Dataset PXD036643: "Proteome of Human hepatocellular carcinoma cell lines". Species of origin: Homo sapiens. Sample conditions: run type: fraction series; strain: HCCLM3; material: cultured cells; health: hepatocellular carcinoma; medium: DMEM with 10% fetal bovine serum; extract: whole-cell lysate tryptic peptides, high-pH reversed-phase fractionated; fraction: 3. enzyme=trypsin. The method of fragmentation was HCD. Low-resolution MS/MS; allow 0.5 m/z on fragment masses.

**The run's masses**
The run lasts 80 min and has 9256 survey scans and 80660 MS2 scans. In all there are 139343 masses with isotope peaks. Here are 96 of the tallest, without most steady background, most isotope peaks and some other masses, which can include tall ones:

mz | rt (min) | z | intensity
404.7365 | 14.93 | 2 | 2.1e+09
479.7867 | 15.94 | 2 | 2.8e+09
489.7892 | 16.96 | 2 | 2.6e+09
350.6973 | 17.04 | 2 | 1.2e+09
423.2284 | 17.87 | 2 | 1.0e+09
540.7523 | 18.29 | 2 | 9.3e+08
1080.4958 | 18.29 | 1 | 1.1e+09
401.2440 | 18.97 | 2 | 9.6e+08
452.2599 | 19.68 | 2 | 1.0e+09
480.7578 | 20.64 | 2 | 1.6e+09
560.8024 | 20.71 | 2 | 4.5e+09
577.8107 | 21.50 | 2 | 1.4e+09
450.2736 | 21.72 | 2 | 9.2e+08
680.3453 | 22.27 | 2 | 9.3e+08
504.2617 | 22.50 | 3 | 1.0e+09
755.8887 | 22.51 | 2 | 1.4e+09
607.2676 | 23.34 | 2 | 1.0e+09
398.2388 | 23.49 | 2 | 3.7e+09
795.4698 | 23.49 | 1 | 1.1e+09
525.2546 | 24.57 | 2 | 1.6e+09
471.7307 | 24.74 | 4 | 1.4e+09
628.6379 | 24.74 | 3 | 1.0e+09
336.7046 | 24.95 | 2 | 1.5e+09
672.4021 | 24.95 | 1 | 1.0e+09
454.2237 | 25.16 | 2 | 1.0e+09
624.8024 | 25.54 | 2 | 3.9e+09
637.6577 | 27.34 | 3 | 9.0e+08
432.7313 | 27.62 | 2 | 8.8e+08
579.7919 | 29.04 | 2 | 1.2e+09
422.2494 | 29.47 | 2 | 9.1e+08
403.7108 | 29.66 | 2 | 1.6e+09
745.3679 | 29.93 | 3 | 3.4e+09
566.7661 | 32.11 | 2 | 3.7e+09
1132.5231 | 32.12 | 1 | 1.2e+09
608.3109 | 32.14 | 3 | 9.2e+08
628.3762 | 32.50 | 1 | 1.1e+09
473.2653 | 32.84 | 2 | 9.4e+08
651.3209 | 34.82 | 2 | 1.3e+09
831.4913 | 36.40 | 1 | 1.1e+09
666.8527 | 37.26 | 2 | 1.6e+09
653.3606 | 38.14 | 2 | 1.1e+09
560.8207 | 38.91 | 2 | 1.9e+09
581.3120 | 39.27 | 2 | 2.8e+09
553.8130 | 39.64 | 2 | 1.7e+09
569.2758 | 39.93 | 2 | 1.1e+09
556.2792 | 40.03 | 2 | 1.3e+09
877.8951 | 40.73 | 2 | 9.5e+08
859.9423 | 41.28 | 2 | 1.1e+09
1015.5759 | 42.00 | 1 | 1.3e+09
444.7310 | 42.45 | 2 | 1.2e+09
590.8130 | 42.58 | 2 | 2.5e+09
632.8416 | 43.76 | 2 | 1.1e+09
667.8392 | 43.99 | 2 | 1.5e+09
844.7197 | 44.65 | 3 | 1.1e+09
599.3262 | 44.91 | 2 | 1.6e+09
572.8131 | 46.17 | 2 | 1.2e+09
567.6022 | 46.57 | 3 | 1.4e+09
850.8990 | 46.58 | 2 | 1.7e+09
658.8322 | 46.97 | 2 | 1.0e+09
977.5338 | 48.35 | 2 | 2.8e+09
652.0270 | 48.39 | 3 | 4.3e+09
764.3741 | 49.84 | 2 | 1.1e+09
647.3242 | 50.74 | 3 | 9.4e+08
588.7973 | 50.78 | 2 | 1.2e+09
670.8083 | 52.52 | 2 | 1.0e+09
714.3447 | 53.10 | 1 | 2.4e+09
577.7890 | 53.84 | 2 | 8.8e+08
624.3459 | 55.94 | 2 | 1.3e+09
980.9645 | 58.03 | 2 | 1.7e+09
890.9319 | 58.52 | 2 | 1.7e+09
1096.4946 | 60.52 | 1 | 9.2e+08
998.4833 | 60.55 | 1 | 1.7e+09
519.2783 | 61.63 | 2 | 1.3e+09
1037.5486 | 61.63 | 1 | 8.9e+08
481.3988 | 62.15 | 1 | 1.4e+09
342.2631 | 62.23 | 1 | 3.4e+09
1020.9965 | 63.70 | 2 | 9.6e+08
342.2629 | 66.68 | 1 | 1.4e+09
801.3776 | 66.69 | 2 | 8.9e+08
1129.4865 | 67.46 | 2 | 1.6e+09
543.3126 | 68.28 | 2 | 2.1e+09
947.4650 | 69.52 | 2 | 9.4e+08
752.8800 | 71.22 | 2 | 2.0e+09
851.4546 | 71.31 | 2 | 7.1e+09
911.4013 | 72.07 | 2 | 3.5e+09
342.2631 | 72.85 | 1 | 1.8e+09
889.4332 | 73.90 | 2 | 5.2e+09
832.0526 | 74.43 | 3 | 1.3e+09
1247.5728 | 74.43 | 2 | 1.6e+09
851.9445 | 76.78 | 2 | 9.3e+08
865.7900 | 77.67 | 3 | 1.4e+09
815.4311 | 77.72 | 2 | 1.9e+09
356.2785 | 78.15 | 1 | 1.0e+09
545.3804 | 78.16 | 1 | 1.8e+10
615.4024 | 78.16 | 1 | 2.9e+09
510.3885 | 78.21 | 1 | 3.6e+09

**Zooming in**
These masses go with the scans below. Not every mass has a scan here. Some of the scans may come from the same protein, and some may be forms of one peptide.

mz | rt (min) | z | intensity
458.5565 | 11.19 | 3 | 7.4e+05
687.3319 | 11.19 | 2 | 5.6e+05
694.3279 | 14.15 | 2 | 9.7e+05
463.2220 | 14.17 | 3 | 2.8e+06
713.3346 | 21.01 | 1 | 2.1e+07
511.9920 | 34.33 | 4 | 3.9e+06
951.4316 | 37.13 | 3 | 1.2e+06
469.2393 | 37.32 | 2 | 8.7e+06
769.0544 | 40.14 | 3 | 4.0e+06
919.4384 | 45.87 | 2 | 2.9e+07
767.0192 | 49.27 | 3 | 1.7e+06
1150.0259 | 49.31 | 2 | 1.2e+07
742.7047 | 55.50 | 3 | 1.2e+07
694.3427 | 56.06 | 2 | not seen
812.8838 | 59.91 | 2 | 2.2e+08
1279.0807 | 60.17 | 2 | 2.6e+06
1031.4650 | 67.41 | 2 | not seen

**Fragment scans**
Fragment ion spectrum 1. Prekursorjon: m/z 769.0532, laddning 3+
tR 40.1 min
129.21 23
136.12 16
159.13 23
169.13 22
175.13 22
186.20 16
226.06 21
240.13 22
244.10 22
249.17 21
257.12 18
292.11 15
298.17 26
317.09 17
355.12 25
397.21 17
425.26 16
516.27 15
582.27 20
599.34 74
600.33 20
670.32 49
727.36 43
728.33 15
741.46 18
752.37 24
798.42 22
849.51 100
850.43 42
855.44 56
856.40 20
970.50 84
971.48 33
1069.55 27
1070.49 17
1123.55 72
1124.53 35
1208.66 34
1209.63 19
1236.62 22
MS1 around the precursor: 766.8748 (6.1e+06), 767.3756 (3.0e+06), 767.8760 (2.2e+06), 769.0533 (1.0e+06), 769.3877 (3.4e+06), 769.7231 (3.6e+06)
Leading candidate: ESRPAEVPAEGLVN(+0.98)GAGAPGGGGVR (confidence 40%)
Protein: EH domain-binding protein 1-like protein 1 (EHBP1L1, Q8N3D4), if the peptide is right
Fragment assignments:
129.21 23 ?
136.12 16 ?
159.13 23 ?
169.13 22 ?
175.13 22 y1
186.20 16 ?
226.06 21 ?
240.13 22 ?
244.10 22 ?
249.17 21 ?
257.12 18 y2-NH3
292.11 15 ?
298.17 26 ?
317.09 17 ?
355.12 25 b3-H2O
397.21 17 ?
425.26 16 ?
516.27 15 ?
582.27 20 y7-NH3
599.34 74 y7
600.33 20 y7 iso1
670.32 49 y8 or b6
727.36 43 y9
728.33 15 y9 iso1
741.46 18 ?
752.37 24 b7-NH3
798.42 22 y10
849.51 100 b8-NH3
850.43 42 b8-NH3 iso1
855.44 56 y11
856.40 20 y11 iso1
970.50 84 y12
971.48 33 y12 iso1
1069.55 27 y13
1070.49 17 y13 iso1
1123.55 72 b11
1124.53 35 b11 iso1
1208.66 34 ?
1209.63 19 ?
1236.62 22 b12

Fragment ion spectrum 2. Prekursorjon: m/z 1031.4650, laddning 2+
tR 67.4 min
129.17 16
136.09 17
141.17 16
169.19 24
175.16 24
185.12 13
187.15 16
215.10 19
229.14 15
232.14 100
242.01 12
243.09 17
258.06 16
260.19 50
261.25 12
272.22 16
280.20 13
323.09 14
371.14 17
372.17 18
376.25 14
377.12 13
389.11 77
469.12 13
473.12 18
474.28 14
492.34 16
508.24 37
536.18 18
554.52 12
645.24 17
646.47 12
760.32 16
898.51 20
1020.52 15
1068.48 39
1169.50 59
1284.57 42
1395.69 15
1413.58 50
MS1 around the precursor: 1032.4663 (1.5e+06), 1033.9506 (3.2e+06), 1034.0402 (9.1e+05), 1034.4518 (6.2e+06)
Leading candidate: C(+57.02)VEFIEDTGLC(+57.02)TEGLYR (confidence 99%)
Protein: Rho GTPase-activating protein 5 (ARHGAP5, Q13017)
Fragment assignments:
129.17 16 ?
136.09 17 imm Y
141.17 16 ?
169.19 24 ?
175.16 24 y1
185.12 13 ?
187.15 16 ?
215.10 19 ?
229.14 15 ?
232.14 100 a2
242.01 12 b2-H2O
243.09 17 b2-NH3
258.06 16 ?
260.19 50 b2
261.25 12 ?
272.22 16 ?
280.20 13 ?
323.09 14 ?
371.14 17 b3-H2O
372.17 18 ?
376.25 14 ?
377.12 13 ?
389.11 77 b3
469.12 13 ?
473.12 18 ?
474.28 14 ?
492.34 16 ?
508.24 37 y4
536.18 18 b4
554.52 12 ?
645.24 17 ?
646.47 12 ?
760.32 16 b6-H2O
898.51 20 y7
1020.52 15 ?
1068.48 39 y9
1169.50 59 y10
1284.57 42 y11
1395.69 15 y12-H2O
1413.58 50 y12

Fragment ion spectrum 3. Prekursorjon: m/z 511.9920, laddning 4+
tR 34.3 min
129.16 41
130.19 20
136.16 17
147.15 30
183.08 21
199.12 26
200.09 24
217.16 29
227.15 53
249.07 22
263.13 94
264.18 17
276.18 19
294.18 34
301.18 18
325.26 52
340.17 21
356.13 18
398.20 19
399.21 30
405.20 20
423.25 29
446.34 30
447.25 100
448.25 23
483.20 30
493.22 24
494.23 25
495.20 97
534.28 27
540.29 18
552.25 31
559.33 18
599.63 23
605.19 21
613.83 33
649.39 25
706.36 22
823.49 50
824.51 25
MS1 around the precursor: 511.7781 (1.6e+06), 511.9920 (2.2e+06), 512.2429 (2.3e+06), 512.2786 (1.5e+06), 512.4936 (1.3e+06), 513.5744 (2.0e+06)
Leading candidate: FNHFDKDHGGALGPEEFK (confidence 99%)
Protein: Alpha-actinin-4 (ACTN4, O43707)
Fragment assignments:
129.16 41 y1-H2O
130.19 20 ?
136.16 17 ?
147.15 30 y1
183.08 21 ?
199.12 26 ?
200.09 24 ?
217.16 29 ?
227.15 53 ?
249.07 22 ?
263.13 94 ?
264.18 17 ?
276.18 19 y2-H2O
294.18 34 y2
301.18 18 ?
325.26 52 y5++
340.17 21 ?
356.13 18 ?
398.20 19 ?
399.21 30 b3
405.20 20 y3-H2O
423.25 29 y3
446.34 30 ?
447.25 100 b12+++
448.25 23 ?
483.20 30 ?
493.22 24 ?
494.23 25 ?
495.20 97 ?
534.28 27 y4-H2O
540.29 18 ?
552.25 31 y4
559.33 18 ?
599.63 23 ?
605.19 21 ?
613.83 33 b11++
649.39 25 y5
706.36 22 y6
823.49 50 ?
824.51 25 ?

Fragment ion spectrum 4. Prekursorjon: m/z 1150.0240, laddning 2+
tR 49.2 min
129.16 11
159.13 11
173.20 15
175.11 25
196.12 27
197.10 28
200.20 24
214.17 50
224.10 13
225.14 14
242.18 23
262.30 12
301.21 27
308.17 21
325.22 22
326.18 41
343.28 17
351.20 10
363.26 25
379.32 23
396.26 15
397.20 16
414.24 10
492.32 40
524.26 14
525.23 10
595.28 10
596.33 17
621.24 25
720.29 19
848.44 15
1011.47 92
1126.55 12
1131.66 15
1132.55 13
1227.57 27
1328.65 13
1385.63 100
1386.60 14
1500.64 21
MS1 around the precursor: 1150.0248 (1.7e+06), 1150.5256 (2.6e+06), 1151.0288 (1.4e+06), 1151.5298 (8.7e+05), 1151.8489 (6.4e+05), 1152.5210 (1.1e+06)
Leading candidate: QITAQAWDGTTDYQVEETSR (confidence 99%)
Protein: 17S U2 SnRNP complex component HTATSF1 (HTATSF1, O43719)
Fragment assignments:
129.16 11 ?
159.13 11 imm W
173.20 15 ?
175.11 25 y1
196.12 27 ?
197.10 28 ?
200.20 24 ?
214.17 50 a2
224.10 13 b2-H2O
225.14 14 b2-NH3
242.18 23 b2
262.30 12 y2
301.21 27 ?
308.17 21 ?
325.22 22 b3-H2O
326.18 41 b3-NH3
343.28 17 b3
351.20 10 ?
363.26 25 y3
379.32 23 ?
396.26 15 b4-H2O
397.20 16 b4-NH3
414.24 10 b4
492.32 40 y4
524.26 14 b5-H2O
525.23 10 ?
595.28 10 b6-H2O
596.33 17 b6-NH3
621.24 25 y5
720.29 19 y6
848.44 15 y7
1011.47 92 y8
1126.55 12 y9
1131.66 15 ?
1132.55 13 ?
1227.57 27 y10
1328.65 13 y11
1385.63 100 y12
1386.60 14 y12 iso1
1500.64 21 y13

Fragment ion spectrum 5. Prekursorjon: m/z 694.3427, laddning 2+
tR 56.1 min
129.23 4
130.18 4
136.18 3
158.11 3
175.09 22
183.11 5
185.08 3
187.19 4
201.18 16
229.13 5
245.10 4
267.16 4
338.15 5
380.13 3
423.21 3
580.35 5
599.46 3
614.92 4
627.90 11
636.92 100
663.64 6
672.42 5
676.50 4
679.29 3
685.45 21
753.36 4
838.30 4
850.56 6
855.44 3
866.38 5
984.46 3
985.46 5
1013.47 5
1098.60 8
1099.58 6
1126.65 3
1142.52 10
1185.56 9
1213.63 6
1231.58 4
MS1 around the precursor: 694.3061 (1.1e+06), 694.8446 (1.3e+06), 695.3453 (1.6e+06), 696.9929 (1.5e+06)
Leading candidate: DLGTESQIFISR plus a sodium ion in place of a proton (+21.982 Da), site not determined (confidence 90%)
Protein: Rab GDP dissociation inhibitor beta (GDI2, P50395)
Fragment assignments:
129.23 4 ?
130.18 4 ?
136.18 3 ?
158.11 3 y1-NH3
175.09 22 y1
183.11 5 ?
185.08 3 ?
187.19 4 ?
201.18 16 a2
229.13 5 b2
245.10 4 y2-NH3
267.16 4 ?
338.15 5 ?
380.13 3 ?
423.21 3 ?
580.35 5 y10++
599.46 3 ?
614.92 4 ?
627.90 11 y11-H2O++
636.92 100 y11++
663.64 6 ?
672.42 5 ?
676.50 4 ?
679.29 3 ?
685.45 21 precursor-H2O++
753.36 4 b7
838.30 4 ?
850.56 6 y7
855.44 3 ?
866.38 5 b8
984.46 3 y8-NH3
985.46 5 a9
1013.47 5 b9
1098.60 8 a10
1099.58 6 ?
1126.65 3 b10
1142.52 10 y10-NH3
1185.56 9 a11
1213.63 6 b11
1231.58 4 ?

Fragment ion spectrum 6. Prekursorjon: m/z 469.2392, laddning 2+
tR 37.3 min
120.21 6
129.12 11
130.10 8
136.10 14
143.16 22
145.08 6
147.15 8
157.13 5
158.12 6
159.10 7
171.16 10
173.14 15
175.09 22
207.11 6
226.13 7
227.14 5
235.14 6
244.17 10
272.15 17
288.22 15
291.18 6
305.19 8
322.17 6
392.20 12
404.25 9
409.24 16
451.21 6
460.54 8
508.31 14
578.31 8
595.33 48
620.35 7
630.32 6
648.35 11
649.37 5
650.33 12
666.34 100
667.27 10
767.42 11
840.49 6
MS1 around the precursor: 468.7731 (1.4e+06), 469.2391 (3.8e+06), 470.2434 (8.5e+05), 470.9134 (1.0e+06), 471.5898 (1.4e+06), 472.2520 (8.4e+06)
Leading candidate: DGVASVSFR (confidence 99%)
Protein: 17S U2 SnRNP complex component HTATSF1 (HTATSF1, O43719)
Fragment assignments:
120.21 6 imm F
129.12 11 ?
130.10 8 ?
136.10 14 ?
143.16 22 ?
145.08 6 a2
147.15 8 ?
157.13 5 y1-H2O
158.12 6 y1-NH3
159.10 7 ?
171.16 10 ?
173.14 15 b2
175.09 22 y1
207.11 6 ?
226.13 7 ?
227.14 5 ?
235.14 6 ?
244.17 10 a3
272.15 17 b3
288.22 15 ?
291.18 6 ?
305.19 8 y2-NH3
322.17 6 y2
392.20 12 y3-NH3
404.25 9 ?
409.24 16 y3
451.21 6 ?
460.54 8 ?
508.31 14 y4
578.31 8 y5-NH3
595.33 48 y5
620.35 7 ?
630.32 6 ?
648.35 11 y6-H2O
649.37 5 ?
650.33 12 ?
666.34 100 y6
667.27 10 y6 iso1
767.42 11 ?
840.49 6 ?

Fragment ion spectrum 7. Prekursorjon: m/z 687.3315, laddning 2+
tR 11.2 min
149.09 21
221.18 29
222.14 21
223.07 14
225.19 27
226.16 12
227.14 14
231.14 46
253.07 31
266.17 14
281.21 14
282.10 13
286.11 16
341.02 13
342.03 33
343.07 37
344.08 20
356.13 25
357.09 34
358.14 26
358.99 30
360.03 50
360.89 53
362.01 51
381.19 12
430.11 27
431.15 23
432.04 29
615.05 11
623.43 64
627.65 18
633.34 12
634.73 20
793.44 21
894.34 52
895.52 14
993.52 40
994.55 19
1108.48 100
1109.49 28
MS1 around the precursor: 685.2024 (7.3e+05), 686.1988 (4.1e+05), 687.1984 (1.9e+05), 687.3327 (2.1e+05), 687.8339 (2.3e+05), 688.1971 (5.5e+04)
Leading candidate: KHDVTC(+57.02)TVSGGGR (confidence 99%)
Protein: Small ribosomal subunit protein uS9m (MRPS9, P82933)
Fragment assignments:
149.09 21 ?
221.18 29 ?
222.14 21 ?
223.07 14 ?
225.19 27 ?
226.16 12 ?
227.14 14 ?
231.14 46 ?
253.07 31 ?
266.17 14 b2
281.21 14 ?
282.10 13 ?
286.11 16 ?
341.02 13 ?
342.03 33 ?
343.07 37 ?
344.08 20 ?
356.13 25 ?
357.09 34 ?
358.14 26 ?
358.99 30 ?
360.03 50 ?
360.89 53 ?
362.01 51 ?
381.19 12 b3
430.11 27 ?
431.15 23 ?
432.04 29 ?
615.05 11 ?
623.43 64 y12++
627.65 18 ?
633.34 12 y7
634.73 20 ?
793.44 21 y8
894.34 52 y9
895.52 14 y9 iso1
993.52 40 y10
994.55 19 y10 iso1
1108.48 100 y11
1109.49 28 y11 iso1

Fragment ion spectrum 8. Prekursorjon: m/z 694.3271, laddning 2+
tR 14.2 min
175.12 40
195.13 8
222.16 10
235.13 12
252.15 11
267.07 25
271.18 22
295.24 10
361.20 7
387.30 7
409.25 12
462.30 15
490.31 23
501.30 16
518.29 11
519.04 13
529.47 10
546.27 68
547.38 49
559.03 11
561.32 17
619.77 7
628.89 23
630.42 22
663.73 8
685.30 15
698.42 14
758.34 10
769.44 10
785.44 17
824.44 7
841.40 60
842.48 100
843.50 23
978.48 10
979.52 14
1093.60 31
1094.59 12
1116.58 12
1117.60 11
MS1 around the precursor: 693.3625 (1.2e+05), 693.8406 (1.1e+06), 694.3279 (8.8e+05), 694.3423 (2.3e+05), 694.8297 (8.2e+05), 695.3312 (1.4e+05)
Leading candidate: MYGGHGSHVTSVR (confidence 99%)
Protein: Echinoderm microtubule-associated protein-like 3 (EML3, Q32P44)
Fragment assignments:
175.12 40 y1
195.13 8 ?
222.16 10 ?
235.13 12 ?
252.15 11 ?
267.07 25 a2
271.18 22 ?
295.24 10 b2
361.20 7 y3
387.30 7 ?
409.25 12 b4
462.30 15 y4
490.31 23 y9++
501.30 16 ?
518.29 11 a5
519.04 13 y10++
529.47 10 ?
546.27 68 b5
547.38 49 ?
559.03 11 ?
561.32 17 y5
619.77 7 y12-H2O++
628.89 23 y12++
630.42 22 ?
663.73 8 ?
685.30 15 precursor-H2O++
698.42 14 y6
758.34 10 ?
769.44 10 ?
785.44 17 y7
824.44 7 y8-H2O
841.40 60 ?
842.48 100 y8
843.50 23 y8 iso1
978.48 10 ?
979.52 14 y9
1093.60 31 y11
1094.59 12 y11 iso1
1116.58 12 ?
1117.60 11 ?

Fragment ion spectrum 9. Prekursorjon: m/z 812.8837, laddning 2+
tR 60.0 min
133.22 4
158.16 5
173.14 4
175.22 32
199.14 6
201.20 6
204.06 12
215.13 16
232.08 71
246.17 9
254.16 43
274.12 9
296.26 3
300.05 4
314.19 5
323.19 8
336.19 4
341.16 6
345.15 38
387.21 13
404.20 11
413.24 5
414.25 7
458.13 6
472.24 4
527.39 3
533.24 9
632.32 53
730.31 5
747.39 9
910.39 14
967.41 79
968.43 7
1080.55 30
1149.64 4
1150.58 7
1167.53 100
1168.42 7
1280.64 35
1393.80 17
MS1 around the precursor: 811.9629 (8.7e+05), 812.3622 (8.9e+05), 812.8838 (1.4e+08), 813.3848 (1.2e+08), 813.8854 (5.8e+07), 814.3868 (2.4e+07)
Leading candidate: AC(+57.02)LISLGYDVENDR (confidence 99%)
Protein: Alpha-actinin-4 (ACTN4, O43707)
Fragment assignments:
133.22 4 ?
158.16 5 y1-NH3
173.14 4 ?
175.22 32 y1
199.14 6 ?
201.20 6 ?
204.06 12 a2
215.13 16 b2-NH3
232.08 71 b2
246.17 9 ?
254.16 43 ?
274.12 9 ?
296.26 3 ?
300.05 4 ?
314.19 5 ?
323.19 8 ?
336.19 4 ?
341.16 6 ?
345.15 38 b3
387.21 13 y3-NH3
404.20 11 y3
413.24 5 ?
414.25 7 ?
458.13 6 b4
472.24 4 ?
527.39 3 b5-H2O
533.24 9 y4
632.32 53 y5
730.31 5 y6-NH3
747.39 9 y6
910.39 14 y7
967.41 79 y8
968.43 7 y8 iso1
1080.55 30 y9
1149.64 4 y10-H2O
1150.58 7 y10-NH3
1167.53 100 y10
1168.42 7 y10 iso1
1280.64 35 y11
1393.80 17 y12

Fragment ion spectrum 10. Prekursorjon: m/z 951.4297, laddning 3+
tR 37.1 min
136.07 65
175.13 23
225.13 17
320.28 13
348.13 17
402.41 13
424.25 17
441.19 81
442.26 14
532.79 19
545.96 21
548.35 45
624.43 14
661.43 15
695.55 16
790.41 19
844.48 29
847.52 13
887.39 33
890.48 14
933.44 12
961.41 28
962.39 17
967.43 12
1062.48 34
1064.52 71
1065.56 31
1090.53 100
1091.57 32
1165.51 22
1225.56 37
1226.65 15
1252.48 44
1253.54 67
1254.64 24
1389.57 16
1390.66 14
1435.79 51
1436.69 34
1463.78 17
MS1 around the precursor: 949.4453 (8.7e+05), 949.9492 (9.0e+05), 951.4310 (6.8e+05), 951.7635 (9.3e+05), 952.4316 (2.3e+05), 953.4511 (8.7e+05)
Leading candidate: YRLDLEGNEYPIHSTPNC(+57.02)HDHER (confidence 99%)
Protein: Rho GTPase-activating protein 5 (ARHGAP5, Q13017)
Fragment assignments:
136.07 65 imm Y
175.13 23 y1
225.13 17 ?
320.28 13 b2
348.13 17 ?
402.41 13 ?
424.25 17 b7++ or y3-NH3
441.19 81 y3
442.26 14 y3 iso1
532.79 19 y8++
545.96 21 b9++
548.35 45 b4
624.43 14 ?
661.43 15 b5
695.55 16 y11++
790.41 19 b6
844.48 29 b14++
847.52 13 b7
887.39 33 ?
890.48 14 ?
933.44 12 a8
961.41 28 b8
962.39 17 b8 iso1
967.43 12 y7
1062.48 34 a9
1064.52 71 y8
1065.56 31 y8 iso1
1090.53 100 b9
1091.57 32 b9 iso1
1165.51 22 y9
1225.56 37 a10
1226.65 15 ?
1252.48 44 y10
1253.54 67 b10
1254.64 24 b10 iso1
1389.57 16 y11
1390.66 14 y11 iso1
1435.79 51 ?
1436.69 34 ?
1463.78 17 b12

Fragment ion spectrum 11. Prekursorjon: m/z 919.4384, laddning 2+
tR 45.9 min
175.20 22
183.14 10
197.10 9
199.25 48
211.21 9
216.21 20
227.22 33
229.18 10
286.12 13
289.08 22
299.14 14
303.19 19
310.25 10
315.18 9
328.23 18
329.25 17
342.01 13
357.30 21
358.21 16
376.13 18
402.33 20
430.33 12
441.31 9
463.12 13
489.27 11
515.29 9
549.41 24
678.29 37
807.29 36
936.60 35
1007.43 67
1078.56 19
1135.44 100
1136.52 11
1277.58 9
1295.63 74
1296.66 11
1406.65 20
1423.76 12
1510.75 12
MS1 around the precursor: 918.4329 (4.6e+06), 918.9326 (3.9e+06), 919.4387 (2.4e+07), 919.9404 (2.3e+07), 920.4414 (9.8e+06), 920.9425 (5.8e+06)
Leading candidate: LLTSQC(+57.02)GAAEEEFVQR (confidence 99%)
Protein: Small ribosomal subunit protein uS9m (MRPS9, P82933)
Fragment assignments:
175.20 22 y1
183.14 10 ?
197.10 9 ?
199.25 48 a2
211.21 9 ?
216.21 20 ?
227.22 33 b2
229.18 10 ?
286.12 13 y2-NH3
289.08 22 ?
299.14 14 ?
303.19 19 y2
310.25 10 b3-H2O
315.18 9 ?
328.23 18 b3
329.25 17 ?
342.01 13 ?
357.30 21 ?
358.21 16 ?
376.13 18 ?
402.33 20 y3
430.33 12 ?
441.31 9 ?
463.12 13 ?
489.27 11 ?
515.29 9 a5
549.41 24 y4
678.29 37 y5
807.29 36 y6
936.60 35 y7
1007.43 67 y8
1078.56 19 y9
1135.44 100 y10
1136.52 11 y10 iso1
1277.58 9 y11-H2O
1295.63 74 y11
1296.66 11 y11 iso1
1406.65 20 y12-NH3
1423.76 12 y12
1510.75 12 y13

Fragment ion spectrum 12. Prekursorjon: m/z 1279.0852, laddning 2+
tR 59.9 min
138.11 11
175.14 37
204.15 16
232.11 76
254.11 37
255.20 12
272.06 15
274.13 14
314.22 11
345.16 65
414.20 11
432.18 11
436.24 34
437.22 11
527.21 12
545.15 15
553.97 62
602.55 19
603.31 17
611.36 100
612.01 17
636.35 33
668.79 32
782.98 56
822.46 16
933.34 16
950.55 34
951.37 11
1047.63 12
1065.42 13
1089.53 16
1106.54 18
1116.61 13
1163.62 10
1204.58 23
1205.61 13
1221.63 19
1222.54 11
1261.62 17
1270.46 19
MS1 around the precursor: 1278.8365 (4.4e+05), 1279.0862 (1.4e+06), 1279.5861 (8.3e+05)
Compared with scan 9, this peptide measures about 932.40 Da heavier. Shared peaks include that scan's b2, b3 and y1.
Leading candidate: AC(+57.02)LISLGYDVEN(+0.98)DRQGEAEFNR (confidence 90%)
Protein: Alpha-actinin-4 (ACTN4, O43707)
Fragment assignments:
138.11 11 ?
175.14 37 y1
204.15 16 a2
232.11 76 b2
254.11 37 ?
255.20 12 ?
272.06 15 ?
274.13 14 ?
314.22 11 ?
345.16 65 b3
414.20 11 ?
432.18 11 ?
436.24 34 y3
437.22 11 y3 iso1
527.21 12 b5-H2O
545.15 15 ?
553.97 62 ?
602.55 19 ?
603.31 17 ?
611.36 100 ?
612.01 17 ?
636.35 33 y5
668.79 32 y11++
782.98 56 y13++
822.46 16 y7
933.34 16 y8-NH3
950.55 34 y8 or y16++
951.37 11 ?
1047.63 12 ?
1065.42 13 ?
1089.53 16 y9-NH3
1106.54 18 y9
1116.61 13 ?
1163.62 10 y20++
1204.58 23 y10-NH3
1205.61 13 y10-NH3 iso1
1221.63 19 y10 or b11
1222.54 11 ?
1261.62 17 ?
1270.46 19 ?

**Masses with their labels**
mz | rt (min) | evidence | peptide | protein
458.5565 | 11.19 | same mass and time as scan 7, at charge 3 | KHDVTC(+57.02)TVSGGGR | MRPS9
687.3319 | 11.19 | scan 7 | KHDVTC(+57.02)TVSGGGR | MRPS9
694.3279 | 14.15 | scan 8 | MYGGHGSHVTSVR | EML3
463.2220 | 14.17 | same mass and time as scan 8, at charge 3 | MYGGHGSHVTSVR | EML3
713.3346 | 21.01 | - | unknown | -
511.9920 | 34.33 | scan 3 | FNHFDKDHGGALGPEEFK | ACTN4
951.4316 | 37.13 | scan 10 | YRLDLEGNEYPIHSTPNC(+57.02)HDHER | ARHGAP5
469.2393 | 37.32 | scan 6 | DGVASVSFR | HTATSF1
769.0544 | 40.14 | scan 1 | ESRPAEVPAEGLVN(+0.98)GAGAPGGGGVR (only a guess) | EHBP1L1, if the peptide is right
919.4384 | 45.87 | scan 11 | LLTSQC(+57.02)GAAEEEFVQR | MRPS9
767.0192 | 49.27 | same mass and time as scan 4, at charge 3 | QITAQAWDGTTDYQVEETSR | HTATSF1
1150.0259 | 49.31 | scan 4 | QITAQAWDGTTDYQVEETSR | HTATSF1
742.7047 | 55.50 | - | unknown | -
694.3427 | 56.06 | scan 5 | DLGTESQIFISR plus a sodium ion in place of a proton (+21.982 Da), site not determined | GDI2
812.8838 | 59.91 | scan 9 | AC(+57.02)LISLGYDVENDR | ACTN4
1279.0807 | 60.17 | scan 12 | AC(+57.02)LISLGYDVEN(+0.98)DRQGEAEFNR | ACTN4
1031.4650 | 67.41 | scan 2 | C(+57.02)VEFIEDTGLC(+57.02)TEGLYR | ARHGAP5

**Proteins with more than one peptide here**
- Scans 2 and 10: 2 peptides of Rho GTPase-activating protein 5 (ARHGAP5, Q13017). These scans cover residues 1010-1032 and 1281-1297 of its 1502 residues.
- Scans 3, 9 and 12: 3 peptides of Alpha-actinin-4 (ACTN4, O43707). These scans cover residues 774-813 of its 911 residues.
- Scans 4 and 6: 2 peptides of 17S U2 SnRNP complex component HTATSF1 (HTATSF1, O43719). These scans cover residues 312-320 and 341-360 of its 755 residues.
- Scans 7 and 11: 2 peptides of Small ribosomal subunit protein uS9m (MRPS9, P82933). These scans cover residues 228-243 and 325-337 of its 396 residues.